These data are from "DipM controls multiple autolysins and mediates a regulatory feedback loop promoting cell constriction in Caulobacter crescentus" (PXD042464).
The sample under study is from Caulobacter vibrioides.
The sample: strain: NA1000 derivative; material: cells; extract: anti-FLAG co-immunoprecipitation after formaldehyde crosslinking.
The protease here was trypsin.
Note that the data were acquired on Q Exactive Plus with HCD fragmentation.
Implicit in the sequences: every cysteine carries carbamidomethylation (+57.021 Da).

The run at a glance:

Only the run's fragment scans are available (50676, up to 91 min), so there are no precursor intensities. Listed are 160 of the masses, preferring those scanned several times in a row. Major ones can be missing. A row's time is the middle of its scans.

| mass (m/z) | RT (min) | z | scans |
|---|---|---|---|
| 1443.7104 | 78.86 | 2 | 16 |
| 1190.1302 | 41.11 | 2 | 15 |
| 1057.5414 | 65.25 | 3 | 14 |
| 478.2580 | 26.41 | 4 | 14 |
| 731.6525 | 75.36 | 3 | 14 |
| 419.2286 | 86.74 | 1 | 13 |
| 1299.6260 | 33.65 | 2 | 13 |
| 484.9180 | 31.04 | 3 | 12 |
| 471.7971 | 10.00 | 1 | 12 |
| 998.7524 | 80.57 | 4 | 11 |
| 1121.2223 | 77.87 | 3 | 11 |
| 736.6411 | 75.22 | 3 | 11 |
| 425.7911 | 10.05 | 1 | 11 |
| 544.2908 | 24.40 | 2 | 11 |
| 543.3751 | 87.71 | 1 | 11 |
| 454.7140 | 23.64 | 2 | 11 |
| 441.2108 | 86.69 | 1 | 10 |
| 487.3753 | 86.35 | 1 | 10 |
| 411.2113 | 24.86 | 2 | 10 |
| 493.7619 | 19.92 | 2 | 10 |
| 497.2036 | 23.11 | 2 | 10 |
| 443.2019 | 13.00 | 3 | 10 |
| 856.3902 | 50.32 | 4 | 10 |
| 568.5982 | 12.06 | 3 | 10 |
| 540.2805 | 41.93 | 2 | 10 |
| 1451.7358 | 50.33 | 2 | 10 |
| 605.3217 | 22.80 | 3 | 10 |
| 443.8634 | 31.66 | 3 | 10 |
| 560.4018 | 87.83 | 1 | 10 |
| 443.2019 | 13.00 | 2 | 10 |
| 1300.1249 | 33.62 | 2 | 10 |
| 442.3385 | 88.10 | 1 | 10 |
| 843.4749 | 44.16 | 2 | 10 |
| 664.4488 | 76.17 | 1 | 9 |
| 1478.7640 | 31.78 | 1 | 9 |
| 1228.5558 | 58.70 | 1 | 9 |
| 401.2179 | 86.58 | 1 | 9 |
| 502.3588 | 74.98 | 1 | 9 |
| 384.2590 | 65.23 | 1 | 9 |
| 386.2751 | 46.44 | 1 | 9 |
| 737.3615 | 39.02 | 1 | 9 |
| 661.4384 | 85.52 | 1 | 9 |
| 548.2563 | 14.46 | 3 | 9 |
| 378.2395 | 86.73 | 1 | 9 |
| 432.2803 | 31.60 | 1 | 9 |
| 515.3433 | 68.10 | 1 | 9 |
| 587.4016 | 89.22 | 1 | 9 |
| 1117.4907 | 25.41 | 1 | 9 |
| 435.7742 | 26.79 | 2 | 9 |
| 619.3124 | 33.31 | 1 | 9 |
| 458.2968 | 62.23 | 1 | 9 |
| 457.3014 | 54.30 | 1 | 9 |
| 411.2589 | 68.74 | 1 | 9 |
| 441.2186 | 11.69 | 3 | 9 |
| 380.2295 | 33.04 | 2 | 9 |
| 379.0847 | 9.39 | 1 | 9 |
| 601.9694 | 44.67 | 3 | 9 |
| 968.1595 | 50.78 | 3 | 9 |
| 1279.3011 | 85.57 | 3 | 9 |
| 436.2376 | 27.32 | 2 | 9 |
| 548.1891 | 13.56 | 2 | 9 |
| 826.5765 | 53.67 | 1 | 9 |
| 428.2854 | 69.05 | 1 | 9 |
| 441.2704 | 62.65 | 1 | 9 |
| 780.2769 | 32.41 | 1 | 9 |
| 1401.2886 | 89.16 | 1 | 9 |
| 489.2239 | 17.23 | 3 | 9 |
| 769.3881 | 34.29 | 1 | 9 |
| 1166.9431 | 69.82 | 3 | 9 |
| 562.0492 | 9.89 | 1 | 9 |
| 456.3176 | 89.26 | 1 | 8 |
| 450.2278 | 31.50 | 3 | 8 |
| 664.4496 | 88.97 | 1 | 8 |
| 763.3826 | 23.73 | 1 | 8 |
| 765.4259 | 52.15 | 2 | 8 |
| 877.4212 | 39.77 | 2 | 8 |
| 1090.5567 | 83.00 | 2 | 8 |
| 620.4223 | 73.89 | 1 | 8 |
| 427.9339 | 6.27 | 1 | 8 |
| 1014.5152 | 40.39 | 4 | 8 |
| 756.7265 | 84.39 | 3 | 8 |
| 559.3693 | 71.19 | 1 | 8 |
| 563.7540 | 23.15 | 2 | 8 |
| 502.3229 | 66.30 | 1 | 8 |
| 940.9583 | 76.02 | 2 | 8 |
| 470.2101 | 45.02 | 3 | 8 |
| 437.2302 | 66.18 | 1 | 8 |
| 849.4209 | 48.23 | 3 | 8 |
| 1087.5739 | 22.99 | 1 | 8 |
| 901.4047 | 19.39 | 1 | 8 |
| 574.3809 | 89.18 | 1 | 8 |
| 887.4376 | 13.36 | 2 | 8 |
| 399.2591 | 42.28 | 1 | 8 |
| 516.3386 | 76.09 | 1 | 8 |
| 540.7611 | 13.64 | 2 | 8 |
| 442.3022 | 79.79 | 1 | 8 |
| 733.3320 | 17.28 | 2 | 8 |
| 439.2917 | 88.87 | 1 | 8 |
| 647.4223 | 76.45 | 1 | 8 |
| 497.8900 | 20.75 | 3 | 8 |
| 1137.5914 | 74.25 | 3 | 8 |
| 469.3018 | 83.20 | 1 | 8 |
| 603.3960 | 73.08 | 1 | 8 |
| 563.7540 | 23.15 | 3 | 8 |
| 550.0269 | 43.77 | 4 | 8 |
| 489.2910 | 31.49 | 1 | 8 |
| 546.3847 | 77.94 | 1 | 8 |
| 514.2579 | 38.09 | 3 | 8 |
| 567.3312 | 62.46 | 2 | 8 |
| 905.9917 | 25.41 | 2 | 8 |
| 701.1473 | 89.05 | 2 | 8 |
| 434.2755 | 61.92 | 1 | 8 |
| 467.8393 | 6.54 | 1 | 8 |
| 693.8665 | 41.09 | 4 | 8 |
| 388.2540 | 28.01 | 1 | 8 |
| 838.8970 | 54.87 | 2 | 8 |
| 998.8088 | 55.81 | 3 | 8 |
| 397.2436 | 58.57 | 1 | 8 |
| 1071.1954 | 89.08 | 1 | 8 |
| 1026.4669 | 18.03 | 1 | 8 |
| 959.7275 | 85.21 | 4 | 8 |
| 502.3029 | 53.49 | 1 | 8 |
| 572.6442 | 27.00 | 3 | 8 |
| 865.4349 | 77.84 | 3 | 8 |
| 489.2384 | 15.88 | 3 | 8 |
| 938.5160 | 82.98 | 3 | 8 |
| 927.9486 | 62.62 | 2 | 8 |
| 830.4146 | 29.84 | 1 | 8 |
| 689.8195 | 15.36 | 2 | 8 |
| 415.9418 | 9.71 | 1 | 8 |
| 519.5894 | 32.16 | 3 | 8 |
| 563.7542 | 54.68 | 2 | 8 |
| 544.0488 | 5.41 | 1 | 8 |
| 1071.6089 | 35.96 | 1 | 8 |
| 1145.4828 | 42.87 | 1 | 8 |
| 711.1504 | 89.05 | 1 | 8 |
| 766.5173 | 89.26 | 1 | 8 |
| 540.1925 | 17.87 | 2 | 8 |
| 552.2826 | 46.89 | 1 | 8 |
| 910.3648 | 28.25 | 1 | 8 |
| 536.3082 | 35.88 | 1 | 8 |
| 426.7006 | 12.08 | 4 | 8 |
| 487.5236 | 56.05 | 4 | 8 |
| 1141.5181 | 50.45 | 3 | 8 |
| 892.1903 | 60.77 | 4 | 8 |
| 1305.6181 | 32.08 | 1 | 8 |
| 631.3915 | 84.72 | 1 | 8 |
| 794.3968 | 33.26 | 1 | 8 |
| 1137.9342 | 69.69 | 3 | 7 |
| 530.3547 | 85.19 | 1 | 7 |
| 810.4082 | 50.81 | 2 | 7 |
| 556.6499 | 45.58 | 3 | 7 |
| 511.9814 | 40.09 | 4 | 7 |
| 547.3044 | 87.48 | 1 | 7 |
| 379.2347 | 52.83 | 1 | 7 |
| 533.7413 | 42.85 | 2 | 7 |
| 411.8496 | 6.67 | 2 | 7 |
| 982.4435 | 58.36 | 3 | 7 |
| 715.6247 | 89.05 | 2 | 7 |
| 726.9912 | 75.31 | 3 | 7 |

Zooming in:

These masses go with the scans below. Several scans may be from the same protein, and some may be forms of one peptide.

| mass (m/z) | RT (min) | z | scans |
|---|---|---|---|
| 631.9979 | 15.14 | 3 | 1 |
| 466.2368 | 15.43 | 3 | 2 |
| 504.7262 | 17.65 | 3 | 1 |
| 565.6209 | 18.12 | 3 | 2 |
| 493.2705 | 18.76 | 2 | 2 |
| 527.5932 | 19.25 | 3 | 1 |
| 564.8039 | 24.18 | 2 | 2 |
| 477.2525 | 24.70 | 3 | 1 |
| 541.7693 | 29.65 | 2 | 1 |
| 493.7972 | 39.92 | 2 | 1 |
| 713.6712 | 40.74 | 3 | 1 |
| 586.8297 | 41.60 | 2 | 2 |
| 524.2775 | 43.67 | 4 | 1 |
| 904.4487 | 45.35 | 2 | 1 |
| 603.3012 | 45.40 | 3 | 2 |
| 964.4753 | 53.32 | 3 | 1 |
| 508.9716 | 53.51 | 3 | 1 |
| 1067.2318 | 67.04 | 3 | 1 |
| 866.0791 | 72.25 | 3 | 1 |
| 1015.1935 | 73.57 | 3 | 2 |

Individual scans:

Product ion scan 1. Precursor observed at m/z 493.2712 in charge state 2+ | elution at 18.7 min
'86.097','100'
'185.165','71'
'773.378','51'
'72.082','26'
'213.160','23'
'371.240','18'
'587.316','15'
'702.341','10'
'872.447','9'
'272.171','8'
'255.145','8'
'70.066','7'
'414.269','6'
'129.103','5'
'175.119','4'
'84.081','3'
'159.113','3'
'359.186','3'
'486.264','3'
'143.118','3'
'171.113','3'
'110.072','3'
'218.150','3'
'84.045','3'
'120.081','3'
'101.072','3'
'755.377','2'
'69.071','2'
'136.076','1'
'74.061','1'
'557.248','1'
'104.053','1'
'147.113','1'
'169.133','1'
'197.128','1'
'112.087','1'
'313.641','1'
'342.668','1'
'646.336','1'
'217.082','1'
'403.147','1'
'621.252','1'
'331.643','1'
Proposed peptide: IVADTDVPR
Confidence in the match: 0.99
Source protein: Metal-dependent hydrolase (CCNA_00695, A0A0H3C7L1)
Identified fragments:
175.119 y1
272.171 y2
371.240 y3
486.264 y4
587.316 y5
702.341 y6
773.378 y7
872.447 y8
213.160 b2
255.145 y2-NH3
342.668 y6-H2O²⁺
185.165 a2
143.118 internal-VA-CO
169.133 internal-VP-CO
171.113 internal-VA
197.128 internal-VP
217.082 internal-DT
403.147 internal-ADTD
70.066 imm. P
72.082 imm. V
74.061 imm. T
86.097 imm. L/I
112.087 imm. R-NH3

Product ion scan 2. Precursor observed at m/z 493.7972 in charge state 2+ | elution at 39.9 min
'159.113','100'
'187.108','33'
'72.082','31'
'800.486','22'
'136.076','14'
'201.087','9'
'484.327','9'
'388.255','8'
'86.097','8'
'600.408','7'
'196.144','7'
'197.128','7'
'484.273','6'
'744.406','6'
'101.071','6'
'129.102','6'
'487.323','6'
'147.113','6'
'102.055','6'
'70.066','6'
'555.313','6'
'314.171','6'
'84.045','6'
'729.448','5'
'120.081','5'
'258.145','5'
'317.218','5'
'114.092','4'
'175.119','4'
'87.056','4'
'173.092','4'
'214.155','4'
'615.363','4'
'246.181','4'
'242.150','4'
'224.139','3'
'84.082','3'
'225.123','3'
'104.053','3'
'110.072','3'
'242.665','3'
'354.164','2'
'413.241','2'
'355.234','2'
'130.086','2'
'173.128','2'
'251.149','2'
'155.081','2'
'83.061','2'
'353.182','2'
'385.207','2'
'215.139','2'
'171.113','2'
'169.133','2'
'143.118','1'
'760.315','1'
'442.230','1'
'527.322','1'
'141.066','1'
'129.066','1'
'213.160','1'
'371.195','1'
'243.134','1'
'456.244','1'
Proposed peptide: SVAELVAAVK
Confidence in the match: 0.99
Source protein: Metal-dependent hydrolase (CCNA_00695, A0A0H3C7L1)
Identified fragments:
147.113 y1
246.181 y2
317.218 y3
388.255 y4
487.323 y5
600.408 y6
729.448 y7
800.486 y8
187.108 b2
258.145 b3
129.102 y1-H2O
130.086 y1-NH3
159.113 a2
143.118 internal-VA-CO
171.113 internal-VA
173.092 internal-AE-CO
201.087 internal-AE
213.160 internal-LV
215.139 internal-EL-CO
225.123 internal-EL-H2O
242.150 internal-VAA
243.134 internal-EL
314.171 internal-AEL
355.234 internal-LVAA
413.241 internal-VAEL
72.082 imm. V
84.045 imm. E-H2O
84.082 imm. K-NH3
86.097 imm. L/I
102.055 imm. E

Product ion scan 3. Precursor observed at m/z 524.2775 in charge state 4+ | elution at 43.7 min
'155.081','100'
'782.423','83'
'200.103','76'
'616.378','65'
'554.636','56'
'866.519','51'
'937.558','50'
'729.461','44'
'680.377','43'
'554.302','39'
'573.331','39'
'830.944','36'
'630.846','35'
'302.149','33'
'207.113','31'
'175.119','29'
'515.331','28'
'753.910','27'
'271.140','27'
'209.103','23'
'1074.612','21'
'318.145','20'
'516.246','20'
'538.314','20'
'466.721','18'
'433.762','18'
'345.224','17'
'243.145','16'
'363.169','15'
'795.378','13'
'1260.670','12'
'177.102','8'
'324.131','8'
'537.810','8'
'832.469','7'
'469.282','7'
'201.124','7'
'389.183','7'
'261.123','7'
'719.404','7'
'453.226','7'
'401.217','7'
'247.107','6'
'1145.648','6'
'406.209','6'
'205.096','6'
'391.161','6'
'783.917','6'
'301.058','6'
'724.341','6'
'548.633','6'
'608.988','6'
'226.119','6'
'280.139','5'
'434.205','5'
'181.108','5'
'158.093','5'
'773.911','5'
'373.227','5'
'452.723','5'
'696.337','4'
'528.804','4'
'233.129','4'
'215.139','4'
Proposed peptide: GAAAYPGFVDAHAHLTGIGLR
Confidence in the match: 0.99
Source protein: Metal-dependent hydrolase (CCNA_00695, A0A0H3C7L1)
Identified fragments:
175.119 y1
345.224 y3
515.331 y5
616.378 y6
729.461 y7
866.519 y8
433.762 y8²⁺
937.558 y9
469.282 y9²⁺
1074.612 y10
537.810 y10²⁺
1145.648 y11
573.331 y11²⁺
1260.670 y12
630.846 y12²⁺
680.377 y13²⁺
753.910 y14²⁺
782.423 y15²⁺
830.944 y16²⁺
554.302 y16³⁺
200.103 b3
271.140 b4
434.205 b5
158.093 y1-NH3
528.804 y10-H2O²⁺
773.911 y15-NH3²⁺
243.145 a4
406.209 a5
155.081 internal-PG
177.102 internal-GF-CO
181.108 internal-AH-CO
205.096 internal-GF
209.103 internal-AH
215.139 internal-LT
233.129 internal-YP-CO
261.123 internal-YP
280.139 internal-AHA
302.149 internal-PGF
318.145 internal-YPG
324.131 internal-DAH
389.183 internal-AYPG
401.217 internal-PGFV
516.246 internal-PGFVD
554.636 y16³⁺ isotope

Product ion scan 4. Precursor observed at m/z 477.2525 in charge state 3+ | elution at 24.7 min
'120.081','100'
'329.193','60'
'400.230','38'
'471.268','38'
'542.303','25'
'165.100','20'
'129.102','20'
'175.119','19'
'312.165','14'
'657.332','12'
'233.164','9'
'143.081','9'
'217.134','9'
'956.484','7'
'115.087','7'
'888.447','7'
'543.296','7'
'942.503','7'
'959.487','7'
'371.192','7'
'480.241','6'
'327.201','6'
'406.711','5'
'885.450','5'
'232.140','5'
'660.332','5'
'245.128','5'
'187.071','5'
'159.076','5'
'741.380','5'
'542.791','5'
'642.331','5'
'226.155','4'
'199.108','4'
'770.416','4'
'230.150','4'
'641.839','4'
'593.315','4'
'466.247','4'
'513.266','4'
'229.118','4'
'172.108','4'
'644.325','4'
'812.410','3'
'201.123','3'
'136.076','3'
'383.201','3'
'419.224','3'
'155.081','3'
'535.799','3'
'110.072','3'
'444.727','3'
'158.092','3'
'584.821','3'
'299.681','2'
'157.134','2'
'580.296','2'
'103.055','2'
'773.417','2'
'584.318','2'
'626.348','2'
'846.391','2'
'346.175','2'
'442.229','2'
Proposed peptide: FPTKADLDAAAPGR
Confidence in the match: 0.99
Source protein: Metal-dependent hydrolase (CCNA_00695, A0A0H3C7L1)
Identified fragments:
175.119 y1
232.140 y2
329.193 y3
165.100 y3²⁺
400.230 y4
471.268 y5
542.303 y6
657.332 y7
770.416 y8
885.450 y9
956.484 y10
542.791 y11²⁺
593.315 y12²⁺
641.839 y13²⁺
245.128 b2
346.175 b3
660.332 b6
773.417 b7
888.447 b8
444.727 b8²⁺
959.487 b9
480.241 b9²⁺
158.092 y1-NH3
312.165 y3-NH3
383.201 y4-NH3
642.331 b6-H2O
217.134 a2
115.087 internal-AA-CO
143.081 internal-AA
155.081 internal-PG
159.076 internal-AD-CO
187.071 internal-AD
199.108 internal-PT
201.123 internal-DL-CO
229.118 internal-DL
230.150 internal-TK
327.201 internal-PTK
371.192 internal-LDAA
513.266 internal-PTKAD
626.348 internal-PTKADL
120.081 imm. F

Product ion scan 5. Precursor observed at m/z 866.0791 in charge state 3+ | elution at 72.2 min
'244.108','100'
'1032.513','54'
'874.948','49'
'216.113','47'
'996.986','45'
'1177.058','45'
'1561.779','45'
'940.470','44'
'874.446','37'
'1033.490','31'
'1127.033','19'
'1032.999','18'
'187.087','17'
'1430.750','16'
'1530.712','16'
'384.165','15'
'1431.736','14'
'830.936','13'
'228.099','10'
Proposed peptide: GWTGMANMSVMAEDLSLLRDEAAK
Confidence in the match: 0.90
Source protein: Metal-dependent hydrolase (CCNA_00695, A0A0H3C7L1)
Identified fragments:
1430.750 y13
1561.779 y14
830.936 y15²⁺
874.446 y16²⁺
996.986 y18²⁺
1032.513 y19²⁺
1177.058 y22²⁺
244.108 b2
384.165 b4-H2O
216.113 a2
874.948 y16²⁺ isotope

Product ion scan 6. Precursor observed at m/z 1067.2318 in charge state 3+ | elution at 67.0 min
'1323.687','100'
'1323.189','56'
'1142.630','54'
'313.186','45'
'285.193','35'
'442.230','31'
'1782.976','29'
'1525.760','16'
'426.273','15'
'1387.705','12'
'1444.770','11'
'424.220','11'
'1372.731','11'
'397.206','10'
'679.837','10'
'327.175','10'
Proposed peptide: GAALLEPYSDADTLGLQLTQPEQGLALMKR
Confidence in the match: 0.60
Also possible: anything else (0.40)
Source protein: Metal-dependent hydrolase (CCNA_00695, A0A0H3C7L1), if the peptide is right
Identified fragments:
1142.630 y10
1782.976 y16
1323.189 y24²⁺
1387.705 y25²⁺
313.186 b4
426.273 b5
285.193 a4
1323.687 y24²⁺ isotope

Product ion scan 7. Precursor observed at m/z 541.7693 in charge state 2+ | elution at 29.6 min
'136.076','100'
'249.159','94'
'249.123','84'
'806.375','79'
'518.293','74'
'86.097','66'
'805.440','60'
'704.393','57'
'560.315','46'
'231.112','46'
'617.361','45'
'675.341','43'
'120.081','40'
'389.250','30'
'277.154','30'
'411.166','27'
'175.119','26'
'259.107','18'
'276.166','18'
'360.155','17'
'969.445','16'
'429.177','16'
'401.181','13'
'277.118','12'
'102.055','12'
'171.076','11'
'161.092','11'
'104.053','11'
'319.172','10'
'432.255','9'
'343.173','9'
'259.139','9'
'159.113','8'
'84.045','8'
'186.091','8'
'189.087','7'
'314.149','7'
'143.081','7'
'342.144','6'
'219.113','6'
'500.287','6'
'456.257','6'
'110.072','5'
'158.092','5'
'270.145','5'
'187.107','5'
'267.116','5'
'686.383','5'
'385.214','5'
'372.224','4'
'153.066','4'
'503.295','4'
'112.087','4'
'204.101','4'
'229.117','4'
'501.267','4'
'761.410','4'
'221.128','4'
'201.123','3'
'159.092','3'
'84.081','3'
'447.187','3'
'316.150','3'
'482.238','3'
Proposed peptide: LYMDGALGSR
Confidence in the match: 0.99
Source protein: Metal-dependent hydrolase (CCNA_00695, A0A0H3C7L1)
Identified fragments:
175.119 y1
319.172 y3
432.255 y4
503.295 y5
560.315 y6
675.341 y7
806.375 y8
969.445 y9
277.154 b2
158.092 y1-NH3
249.159 a2
86.097 imm. L/I
104.053 imm. M
112.087 imm. R-NH3
136.076 imm. Y
Probable second peptide in the scan: EFTSVELTR, 2+, precursor 541.28. Ions: y2 276.166, b2 277.118, y3 389.250, y4 518.293, y5 617.361, y6 704.393, y7 805.440

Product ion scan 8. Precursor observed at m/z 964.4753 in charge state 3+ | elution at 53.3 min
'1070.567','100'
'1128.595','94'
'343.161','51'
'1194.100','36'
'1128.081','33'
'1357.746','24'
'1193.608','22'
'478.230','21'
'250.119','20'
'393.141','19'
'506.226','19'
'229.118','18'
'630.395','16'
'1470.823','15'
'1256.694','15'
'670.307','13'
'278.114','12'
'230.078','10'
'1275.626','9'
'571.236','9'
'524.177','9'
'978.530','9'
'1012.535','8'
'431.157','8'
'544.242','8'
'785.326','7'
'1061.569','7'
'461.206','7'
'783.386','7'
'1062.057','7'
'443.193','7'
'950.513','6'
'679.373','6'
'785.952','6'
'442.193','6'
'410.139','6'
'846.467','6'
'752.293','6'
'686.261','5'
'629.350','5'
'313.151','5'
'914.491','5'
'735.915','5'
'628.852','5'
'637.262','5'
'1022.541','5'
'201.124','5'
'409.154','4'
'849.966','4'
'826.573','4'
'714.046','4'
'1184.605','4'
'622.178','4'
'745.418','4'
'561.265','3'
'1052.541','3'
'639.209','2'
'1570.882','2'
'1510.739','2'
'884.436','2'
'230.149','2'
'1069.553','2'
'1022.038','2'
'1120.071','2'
Proposed peptide: IDNYMDPSGAEEVLTKGPQTDATGLIR
Confidence in the match: 0.99
Source protein: Metal-dependent hydrolase (CCNA_00695, A0A0H3C7L1)
Identified fragments:
630.395 y6
745.418 y7
846.467 y8
1128.595 y11
1256.694 y12
628.852 y12²⁺
1357.746 y13
679.373 y13²⁺
1470.823 y14
735.915 y14²⁺
849.966 y16²⁺
914.491 y17²⁺
978.530 y19²⁺
1022.038 y20²⁺
1070.567 y21²⁺
1128.081 y22²⁺
1193.608 y23²⁺
229.118 b2
343.161 b3
506.226 b4
637.262 b5
752.293 b6
1061.569 y21-H2O²⁺
1062.057 y21-NH3²⁺
1184.605 y23-H2O²⁺
201.124 a2
478.230 a4
230.078 internal-DN
230.149 internal-TK
250.119 internal-NY-CO
278.114 internal-NY
313.151 internal-PSGA
393.141 internal-DNY
409.154 internal-NYM
410.139 internal-YMD
431.157 internal-MDPS
442.193 internal-PQTD
524.177 internal-DNYM
571.236 internal-PSGAEE
629.350 y12²⁺ isotope
1022.541 y20²⁺ isotope
1194.100 y23²⁺ isotope

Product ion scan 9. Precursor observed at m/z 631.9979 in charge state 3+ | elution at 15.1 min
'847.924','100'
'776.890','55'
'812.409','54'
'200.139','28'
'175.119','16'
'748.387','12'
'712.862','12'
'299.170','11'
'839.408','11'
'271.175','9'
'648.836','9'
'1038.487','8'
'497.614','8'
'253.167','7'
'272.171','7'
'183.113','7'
Proposed peptide: AKAAGAQVAMHAIGDRGNR
Confidence in the match: 0.90
Source protein: Metal-dependent hydrolase (CCNA_00695, A0A0H3C7L1)
Identified fragments:
175.119 y1
648.836 y12²⁺
712.862 y13²⁺
748.387 y14²⁺
776.890 y15²⁺
812.409 y16²⁺
847.924 y17²⁺
200.139 b2
271.175 b3
839.408 y17-NH3²⁺
183.113 b2-NH3
253.167 b3-H2O
299.170 internal-AQV

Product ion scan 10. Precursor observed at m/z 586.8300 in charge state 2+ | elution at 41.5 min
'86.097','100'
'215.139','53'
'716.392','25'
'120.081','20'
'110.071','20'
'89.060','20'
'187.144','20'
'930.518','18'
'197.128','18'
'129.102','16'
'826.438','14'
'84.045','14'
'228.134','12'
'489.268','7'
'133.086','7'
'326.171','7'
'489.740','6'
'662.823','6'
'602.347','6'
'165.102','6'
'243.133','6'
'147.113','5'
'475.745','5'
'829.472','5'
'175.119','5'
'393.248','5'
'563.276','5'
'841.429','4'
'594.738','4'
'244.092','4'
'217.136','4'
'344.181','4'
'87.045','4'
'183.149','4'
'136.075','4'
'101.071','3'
Proposed peptide: ELTLNLDQVK
Confidence in the match: 0.99
Source protein: Metal-dependent hydrolase (CCNA_00695, A0A0H3C7L1)
Identified fragments:
147.113 y1
489.268 y4
602.347 y5
716.392 y6
829.472 y7
930.518 y8
243.133 b2
344.181 b3
129.102 y1-H2O
326.171 b3-H2O
215.139 a2
228.134 internal-LN
244.092 internal-DQ
84.045 imm. E-H2O
86.097 imm. L/I
101.071 imm. Q

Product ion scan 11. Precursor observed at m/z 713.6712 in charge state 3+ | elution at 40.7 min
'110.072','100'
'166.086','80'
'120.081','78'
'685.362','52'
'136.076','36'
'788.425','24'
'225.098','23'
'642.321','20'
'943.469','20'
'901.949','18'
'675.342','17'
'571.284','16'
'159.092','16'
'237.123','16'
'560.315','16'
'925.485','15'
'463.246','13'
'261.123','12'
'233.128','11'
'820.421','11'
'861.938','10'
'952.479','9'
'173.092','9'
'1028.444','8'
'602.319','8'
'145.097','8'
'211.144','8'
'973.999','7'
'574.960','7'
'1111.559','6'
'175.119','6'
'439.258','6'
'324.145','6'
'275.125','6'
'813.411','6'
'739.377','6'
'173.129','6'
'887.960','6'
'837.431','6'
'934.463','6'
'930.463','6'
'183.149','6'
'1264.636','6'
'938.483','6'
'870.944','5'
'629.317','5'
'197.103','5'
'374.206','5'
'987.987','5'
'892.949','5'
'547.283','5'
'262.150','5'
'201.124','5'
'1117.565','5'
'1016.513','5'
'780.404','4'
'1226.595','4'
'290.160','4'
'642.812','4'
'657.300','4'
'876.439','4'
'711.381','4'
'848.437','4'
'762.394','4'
Proposed peptide: HSLDGFANADWHLDQAVSR
Confidence in the match: 0.99
Source protein: Metal-dependent hydrolase (CCNA_00695, A0A0H3C7L1)
Identified fragments:
175.119 y1
262.150 y2
560.315 y5
675.342 y6
788.425 y7
925.485 y8
463.246 y8²⁺
1111.559 y9
1226.595 y10
225.098 b2
657.300 b6
1028.444 b10
547.283 y9-H2O²⁺
197.103 a2
173.129 internal-SL-CO
201.124 internal-SL
324.145 internal-WH
110.072 imm. H
120.081 imm. F
159.092 imm. W

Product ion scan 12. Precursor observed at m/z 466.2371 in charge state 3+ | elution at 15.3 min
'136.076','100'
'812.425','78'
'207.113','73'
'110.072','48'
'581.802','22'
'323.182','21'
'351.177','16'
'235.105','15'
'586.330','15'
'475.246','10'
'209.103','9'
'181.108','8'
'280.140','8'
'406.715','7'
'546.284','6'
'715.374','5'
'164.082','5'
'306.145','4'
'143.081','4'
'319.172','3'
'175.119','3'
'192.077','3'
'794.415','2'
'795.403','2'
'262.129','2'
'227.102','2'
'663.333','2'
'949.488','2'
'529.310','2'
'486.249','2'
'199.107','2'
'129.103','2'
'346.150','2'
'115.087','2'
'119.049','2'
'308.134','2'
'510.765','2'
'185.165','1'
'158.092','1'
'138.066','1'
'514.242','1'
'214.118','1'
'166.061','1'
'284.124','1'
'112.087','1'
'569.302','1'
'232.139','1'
Proposed peptide: AYAAAHPEGPISGR
Confidence in the match: 0.99
Source protein: Metal-dependent hydrolase (CCNA_00695, A0A0H3C7L1)
Identified fragments:
175.119 y1
232.139 y2
319.172 y3
529.310 y5
586.330 y6
715.374 y7
812.425 y8
406.715 y8²⁺
949.488 y9
475.246 y9²⁺
510.765 y10²⁺
546.284 y11²⁺
581.802 y12²⁺
663.333 y13²⁺
235.105 b2
306.145 b3
158.092 y1-NH3
569.302 y6-NH3
794.415 y8-H2O
795.403 y8-NH3
207.113 a2
115.087 internal-AA-CO
143.081 internal-AA
181.108 internal-AH-CO
199.107 internal-PE-CO
209.103 internal-AH
214.118 internal-AAA
227.102 internal-PE
280.140 internal-AAH
284.124 internal-PEG
351.177 internal-AAAH
110.072 imm. H
112.087 imm. R-NH3
136.076 imm. Y

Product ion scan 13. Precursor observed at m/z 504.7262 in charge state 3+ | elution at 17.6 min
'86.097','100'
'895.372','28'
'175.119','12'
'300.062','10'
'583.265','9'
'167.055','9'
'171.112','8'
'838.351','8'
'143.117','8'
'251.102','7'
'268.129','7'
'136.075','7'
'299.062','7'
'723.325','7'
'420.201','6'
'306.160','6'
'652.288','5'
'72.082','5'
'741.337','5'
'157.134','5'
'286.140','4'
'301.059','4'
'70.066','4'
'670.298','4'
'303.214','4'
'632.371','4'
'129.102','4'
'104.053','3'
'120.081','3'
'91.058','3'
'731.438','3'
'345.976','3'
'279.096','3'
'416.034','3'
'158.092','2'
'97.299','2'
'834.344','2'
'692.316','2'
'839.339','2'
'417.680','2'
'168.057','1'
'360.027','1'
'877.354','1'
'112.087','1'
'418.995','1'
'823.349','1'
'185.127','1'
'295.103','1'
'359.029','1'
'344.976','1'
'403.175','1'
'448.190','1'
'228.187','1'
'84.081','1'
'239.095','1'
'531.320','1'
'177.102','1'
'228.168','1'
Proposed peptide: unassigned

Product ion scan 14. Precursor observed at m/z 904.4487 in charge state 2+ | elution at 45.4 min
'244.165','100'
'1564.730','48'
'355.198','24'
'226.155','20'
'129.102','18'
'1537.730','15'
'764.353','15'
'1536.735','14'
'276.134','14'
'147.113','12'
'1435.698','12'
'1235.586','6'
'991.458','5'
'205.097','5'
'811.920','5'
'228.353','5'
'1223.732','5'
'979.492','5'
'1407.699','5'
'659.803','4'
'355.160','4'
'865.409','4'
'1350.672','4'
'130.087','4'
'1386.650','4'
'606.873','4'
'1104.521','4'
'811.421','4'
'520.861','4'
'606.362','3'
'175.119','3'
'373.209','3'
Proposed peptide: ADVTAFDRDLMTVEPK
Confidence in the match: 0.99
Source protein: Metal-dependent hydrolase (CCNA_00695, A0A0H3C7L1)
Identified fragments:
147.113 y1
244.165 y2
373.209 y3
1350.672 y11
811.421 y14²⁺
991.458 b9
1104.521 b10
1235.586 b11
1435.698 b13
1564.730 b14
129.102 y1-H2O
130.087 y1-NH3
226.155 y2-H2O
355.198 y3-H2O
659.803 b12-H2O²⁺
1407.699 a13
1536.735 a14
811.920 y14²⁺ isotope
1537.730 a14 isotope

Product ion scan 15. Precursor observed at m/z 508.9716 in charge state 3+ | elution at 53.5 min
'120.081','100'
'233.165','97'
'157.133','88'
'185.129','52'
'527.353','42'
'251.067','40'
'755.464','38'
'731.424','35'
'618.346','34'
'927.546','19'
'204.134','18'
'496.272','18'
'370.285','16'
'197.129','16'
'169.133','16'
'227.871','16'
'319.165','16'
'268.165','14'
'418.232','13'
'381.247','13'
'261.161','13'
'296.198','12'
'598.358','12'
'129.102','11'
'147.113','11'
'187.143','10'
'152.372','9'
Proposed peptide: AILTAQPVLTVVDGK
Confidence in the match: 0.99
Source protein: Metal-dependent hydrolase (CCNA_00695, A0A0H3C7L1)
Identified fragments:
147.113 y1
204.134 y2
319.165 y3
418.232 y4
618.346 y6
731.424 y7
927.546 y9
185.129 b2
598.358 b6
129.102 y1-H2O
381.247 b4-H2O
157.133 a2

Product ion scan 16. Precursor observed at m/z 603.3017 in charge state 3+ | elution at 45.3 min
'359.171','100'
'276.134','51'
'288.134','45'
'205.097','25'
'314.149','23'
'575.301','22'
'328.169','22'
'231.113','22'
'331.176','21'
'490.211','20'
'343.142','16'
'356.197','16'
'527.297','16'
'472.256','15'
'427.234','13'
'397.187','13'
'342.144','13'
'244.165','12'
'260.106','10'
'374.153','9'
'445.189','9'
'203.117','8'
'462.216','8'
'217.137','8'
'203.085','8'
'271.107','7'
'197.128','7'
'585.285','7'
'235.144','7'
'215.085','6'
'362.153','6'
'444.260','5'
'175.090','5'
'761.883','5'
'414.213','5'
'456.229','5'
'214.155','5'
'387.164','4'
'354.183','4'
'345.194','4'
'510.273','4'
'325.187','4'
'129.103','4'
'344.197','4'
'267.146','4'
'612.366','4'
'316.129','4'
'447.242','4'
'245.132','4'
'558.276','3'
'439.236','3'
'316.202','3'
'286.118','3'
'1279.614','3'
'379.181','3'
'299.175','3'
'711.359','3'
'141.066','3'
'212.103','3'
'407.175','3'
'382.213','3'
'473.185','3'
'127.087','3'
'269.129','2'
Proposed peptide: ADVTAFDRDLMTVEPK
Confidence in the match: 0.60
Also possible: anything else (0.40)
Source protein: Metal-dependent hydrolase (CCNA_00695, A0A0H3C7L1), if the peptide is right
Identified fragments:
244.165 y2
711.359 y12²⁺
761.883 y13²⁺
129.103 y1-H2O

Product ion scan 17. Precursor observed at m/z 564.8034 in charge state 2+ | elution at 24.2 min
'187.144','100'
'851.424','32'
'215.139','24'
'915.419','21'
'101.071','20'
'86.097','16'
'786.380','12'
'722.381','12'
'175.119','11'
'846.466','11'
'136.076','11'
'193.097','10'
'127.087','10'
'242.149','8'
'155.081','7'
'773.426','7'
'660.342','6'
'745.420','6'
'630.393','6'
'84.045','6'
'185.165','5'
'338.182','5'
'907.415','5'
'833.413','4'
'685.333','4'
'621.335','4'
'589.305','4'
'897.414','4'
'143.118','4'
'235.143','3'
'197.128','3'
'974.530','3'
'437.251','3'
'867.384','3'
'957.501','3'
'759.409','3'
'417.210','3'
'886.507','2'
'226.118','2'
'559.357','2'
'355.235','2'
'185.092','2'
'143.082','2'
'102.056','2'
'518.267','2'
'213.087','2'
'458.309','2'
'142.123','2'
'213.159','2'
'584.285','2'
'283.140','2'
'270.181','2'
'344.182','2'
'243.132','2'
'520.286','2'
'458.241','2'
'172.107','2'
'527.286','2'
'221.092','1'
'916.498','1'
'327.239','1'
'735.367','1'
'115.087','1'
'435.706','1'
Compared with scan 8, this peptide measures about 1762.81 Da lighter. Recurring here: scan 8's y6, y7 and y8.
Proposed peptide: GPQTDATGLIR
Confidence in the match: 0.99
Source protein: Metal-dependent hydrolase (CCNA_00695, A0A0H3C7L1)
Identified fragments:
175.119 y1
458.309 y4
559.357 y5
630.393 y6
745.420 y7
846.466 y8
974.530 y9
155.081 b2
283.140 b3
957.501 y9-NH3
527.286 y10-H2O²⁺
127.087 a2
84.045 imm. Q-NH3
86.097 imm. L/I
101.071 imm. Q
Probable second peptide in the scan: AAVILAAGQGTR, 2+, precursor 564.33. Ions: b2 143.082, b3 242.149, b4 355.235, y5 518.267, y6 589.305, y7 660.342, y8 773.426, y9 886.507

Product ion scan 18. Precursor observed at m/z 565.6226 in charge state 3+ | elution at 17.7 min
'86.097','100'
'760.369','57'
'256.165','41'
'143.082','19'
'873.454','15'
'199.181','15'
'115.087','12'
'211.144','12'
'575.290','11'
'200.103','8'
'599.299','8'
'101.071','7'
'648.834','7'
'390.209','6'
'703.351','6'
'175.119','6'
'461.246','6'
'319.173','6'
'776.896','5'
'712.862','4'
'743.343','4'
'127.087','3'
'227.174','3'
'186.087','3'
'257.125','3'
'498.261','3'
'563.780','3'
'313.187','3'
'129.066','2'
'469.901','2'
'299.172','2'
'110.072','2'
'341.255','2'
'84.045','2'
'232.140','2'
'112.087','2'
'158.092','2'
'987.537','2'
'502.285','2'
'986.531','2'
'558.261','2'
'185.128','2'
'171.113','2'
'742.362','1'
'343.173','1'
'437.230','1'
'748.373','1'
Against scan 9, the neutral mass is about 199.13 Da lighter. Shared peaks include that scan's y1, y12²⁺, y13²⁺, y14²⁺ and y15²⁺.
Proposed peptide: AAGAQVAMHAIGDRGNR
Confidence in the match: 0.99
Source protein: Metal-dependent hydrolase (CCNA_00695, A0A0H3C7L1)
Identified fragments:
175.119 y1
502.285 y4
563.780 y10²⁺
599.299 y11²⁺
648.834 y12²⁺
712.862 y13²⁺
748.373 y14²⁺
776.896 y15²⁺
143.082 b2
200.103 b3
158.092 y1-NH3
115.087 a2
129.066 internal-AG
171.113 internal-VA
185.128 internal-AI
257.125 internal-GAQ
299.172 internal-AQV
84.045 imm. Q-NH3
86.097 imm. L/I
101.071 imm. Q
110.072 imm. H
112.087 imm. R-NH3
Probable second peptide in the scan: AALIGQNAASGR, 2+, precursor 564.81. Ions: y2 232.140, b3 256.165, y3 319.173, y4 390.209, y5 461.246, y6 575.290, y7 703.351, y8 760.369, y9 873.454, y10 986.531

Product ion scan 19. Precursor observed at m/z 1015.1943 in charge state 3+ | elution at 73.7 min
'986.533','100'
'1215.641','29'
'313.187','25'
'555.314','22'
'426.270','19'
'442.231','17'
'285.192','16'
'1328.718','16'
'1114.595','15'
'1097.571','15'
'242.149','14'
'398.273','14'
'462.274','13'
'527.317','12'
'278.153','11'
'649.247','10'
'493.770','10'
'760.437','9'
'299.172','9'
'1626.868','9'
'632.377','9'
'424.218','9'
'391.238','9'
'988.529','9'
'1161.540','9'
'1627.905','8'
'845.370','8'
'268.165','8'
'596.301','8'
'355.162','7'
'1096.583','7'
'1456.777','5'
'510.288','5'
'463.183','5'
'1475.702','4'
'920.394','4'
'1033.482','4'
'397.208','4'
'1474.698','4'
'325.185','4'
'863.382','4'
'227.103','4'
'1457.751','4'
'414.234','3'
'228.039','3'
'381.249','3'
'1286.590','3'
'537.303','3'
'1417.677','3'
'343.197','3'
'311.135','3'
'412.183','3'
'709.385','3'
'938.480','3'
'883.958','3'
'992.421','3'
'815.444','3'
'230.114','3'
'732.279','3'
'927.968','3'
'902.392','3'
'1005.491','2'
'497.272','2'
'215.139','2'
Proposed peptide: GAALLEPYSDADTLGLQLTQPEQGLALMK
Confidence in the match: 0.98
Source protein: Metal-dependent hydrolase (CCNA_00695, A0A0H3C7L1)
Identified fragments:
278.153 y2
391.238 y3
462.274 y4
632.377 y6
760.437 y7
986.533 y9
493.770 y9²⁺
1114.595 y10
1215.641 y11
1328.718 y12
1456.777 y13
1626.868 y15
313.187 b4
426.270 b5
555.314 b6
1417.677 b14
1474.698 b15
1096.583 y10-H2O
1097.571 y10-NH3
537.303 b6-H2O
1286.590 b13-H2O
285.192 a4
398.273 a5
527.317 a6
215.139 internal-TL
227.103 internal-EP
230.114 internal-TQ
242.149 internal-LQ
299.172 internal-GLQ
325.185 internal-QLT-H2O
343.197 internal-QLT
355.162 internal-QPE
412.183 internal-PEQG
463.183 internal-PYSD
596.301 internal-PEQGLA
649.247 internal-PYSDAD
1475.702 b15 isotope

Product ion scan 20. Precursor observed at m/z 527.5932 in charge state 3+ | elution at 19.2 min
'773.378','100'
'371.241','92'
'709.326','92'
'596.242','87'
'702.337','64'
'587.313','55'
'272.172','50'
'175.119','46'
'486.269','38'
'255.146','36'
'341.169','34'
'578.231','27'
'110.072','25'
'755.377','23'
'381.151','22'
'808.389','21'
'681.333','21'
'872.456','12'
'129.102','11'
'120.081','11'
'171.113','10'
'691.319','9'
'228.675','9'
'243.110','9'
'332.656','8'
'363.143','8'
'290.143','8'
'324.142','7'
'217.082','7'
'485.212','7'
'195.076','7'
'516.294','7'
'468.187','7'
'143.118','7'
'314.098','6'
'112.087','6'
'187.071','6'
Compared with scan 1, the neutral mass is about 595.23 Da heavier. Recurring here: scan 1's y1, y2, y3, y4, y5, y6, y7 and y8. Shifted by that mass: scan 1's b2 to 808.389 (b7 here).
Proposed peptide: NEHSQIVADTDVPR
Confidence in the match: 0.99
Source protein: Metal-dependent hydrolase (CCNA_00695, A0A0H3C7L1)
Identified fragments:
175.119 y1
272.172 y2
371.241 y3
486.269 y4
587.313 y5
702.337 y6
773.378 y7
872.456 y8
381.151 b3
468.187 b4
596.242 b5
709.326 b6
808.389 b7
255.146 y2-NH3
755.377 y7-H2O
363.143 b3-H2O
578.231 b5-H2O
691.319 b6-H2O
681.333 a6
143.118 internal-VA-CO
171.113 internal-VA
187.071 internal-AD
217.082 internal-DT
110.072 imm. H
112.087 imm. R-NH3

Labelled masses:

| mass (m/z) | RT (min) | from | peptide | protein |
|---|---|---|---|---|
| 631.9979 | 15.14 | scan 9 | AKAAGAQVAMHAIGDRGNR | Metal-dependent hydrolase (A0A0H3C7L1) |
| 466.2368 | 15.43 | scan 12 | AYAAAHPEGPISGR | Metal-dependent hydrolase (A0A0H3C7L1) |
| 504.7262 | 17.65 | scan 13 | no label | - |
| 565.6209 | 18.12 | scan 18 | AAGAQVAMHAIGDRGNR | Metal-dependent hydrolase (A0A0H3C7L1) |
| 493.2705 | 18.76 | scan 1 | IVADTDVPR | Metal-dependent hydrolase (A0A0H3C7L1) |
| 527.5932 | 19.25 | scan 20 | NEHSQIVADTDVPR | Metal-dependent hydrolase (A0A0H3C7L1) |
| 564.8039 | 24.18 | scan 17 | GPQTDATGLIR | Metal-dependent hydrolase (A0A0H3C7L1) |
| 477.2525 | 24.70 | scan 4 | FPTKADLDAAAPGR | Metal-dependent hydrolase (A0A0H3C7L1) |
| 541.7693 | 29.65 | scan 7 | LYMDGALGSR | Metal-dependent hydrolase (A0A0H3C7L1) |
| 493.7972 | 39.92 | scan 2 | SVAELVAAVK | Metal-dependent hydrolase (A0A0H3C7L1) |
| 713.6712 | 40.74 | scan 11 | HSLDGFANADWHLDQAVSR | Metal-dependent hydrolase (A0A0H3C7L1) |
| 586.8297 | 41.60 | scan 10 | ELTLNLDQVK | Metal-dependent hydrolase (A0A0H3C7L1) |
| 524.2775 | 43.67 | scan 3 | GAAAYPGFVDAHAHLTGIGLR | Metal-dependent hydrolase (A0A0H3C7L1) |
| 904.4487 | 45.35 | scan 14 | ADVTAFDRDLMTVEPK | Metal-dependent hydrolase (A0A0H3C7L1) |
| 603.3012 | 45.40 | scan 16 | ADVTAFDRDLMTVEPK (uncertain) | Metal-dependent hydrolase (A0A0H3C7L1), if the peptide is right |
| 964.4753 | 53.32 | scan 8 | IDNYMDPSGAEEVLTKGPQTDATGLIR | Metal-dependent hydrolase (A0A0H3C7L1) |
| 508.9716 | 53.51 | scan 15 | AILTAQPVLTVVDGK | Metal-dependent hydrolase (A0A0H3C7L1) |
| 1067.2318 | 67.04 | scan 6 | GAALLEPYSDADTLGLQLTQPEQGLALMKR (uncertain) | Metal-dependent hydrolase (A0A0H3C7L1), if the peptide is right |
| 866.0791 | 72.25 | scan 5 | GWTGMANMSVMAEDLSLLRDEAAK | Metal-dependent hydrolase (A0A0H3C7L1) |
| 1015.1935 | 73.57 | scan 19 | GAALLEPYSDADTLGLQLTQPEQGLALMK | Metal-dependent hydrolase (A0A0H3C7L1) |

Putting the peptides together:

- Scans 1, 2, 3, 4, 5, 7, 8, 9, 10, 11, 12, 14, 15, 17, 18, 19 and 20: 17 peptides of Metal-dependent hydrolase (CCNA_00695, A0A0H3C7L1). These scans cover residues 74-128, 140-153, 236-259, 266-292, 298-336, 338-356, 377-390, 461-479 and 509-539 of its 544 residues. Scans 6 and 16 may belong here too.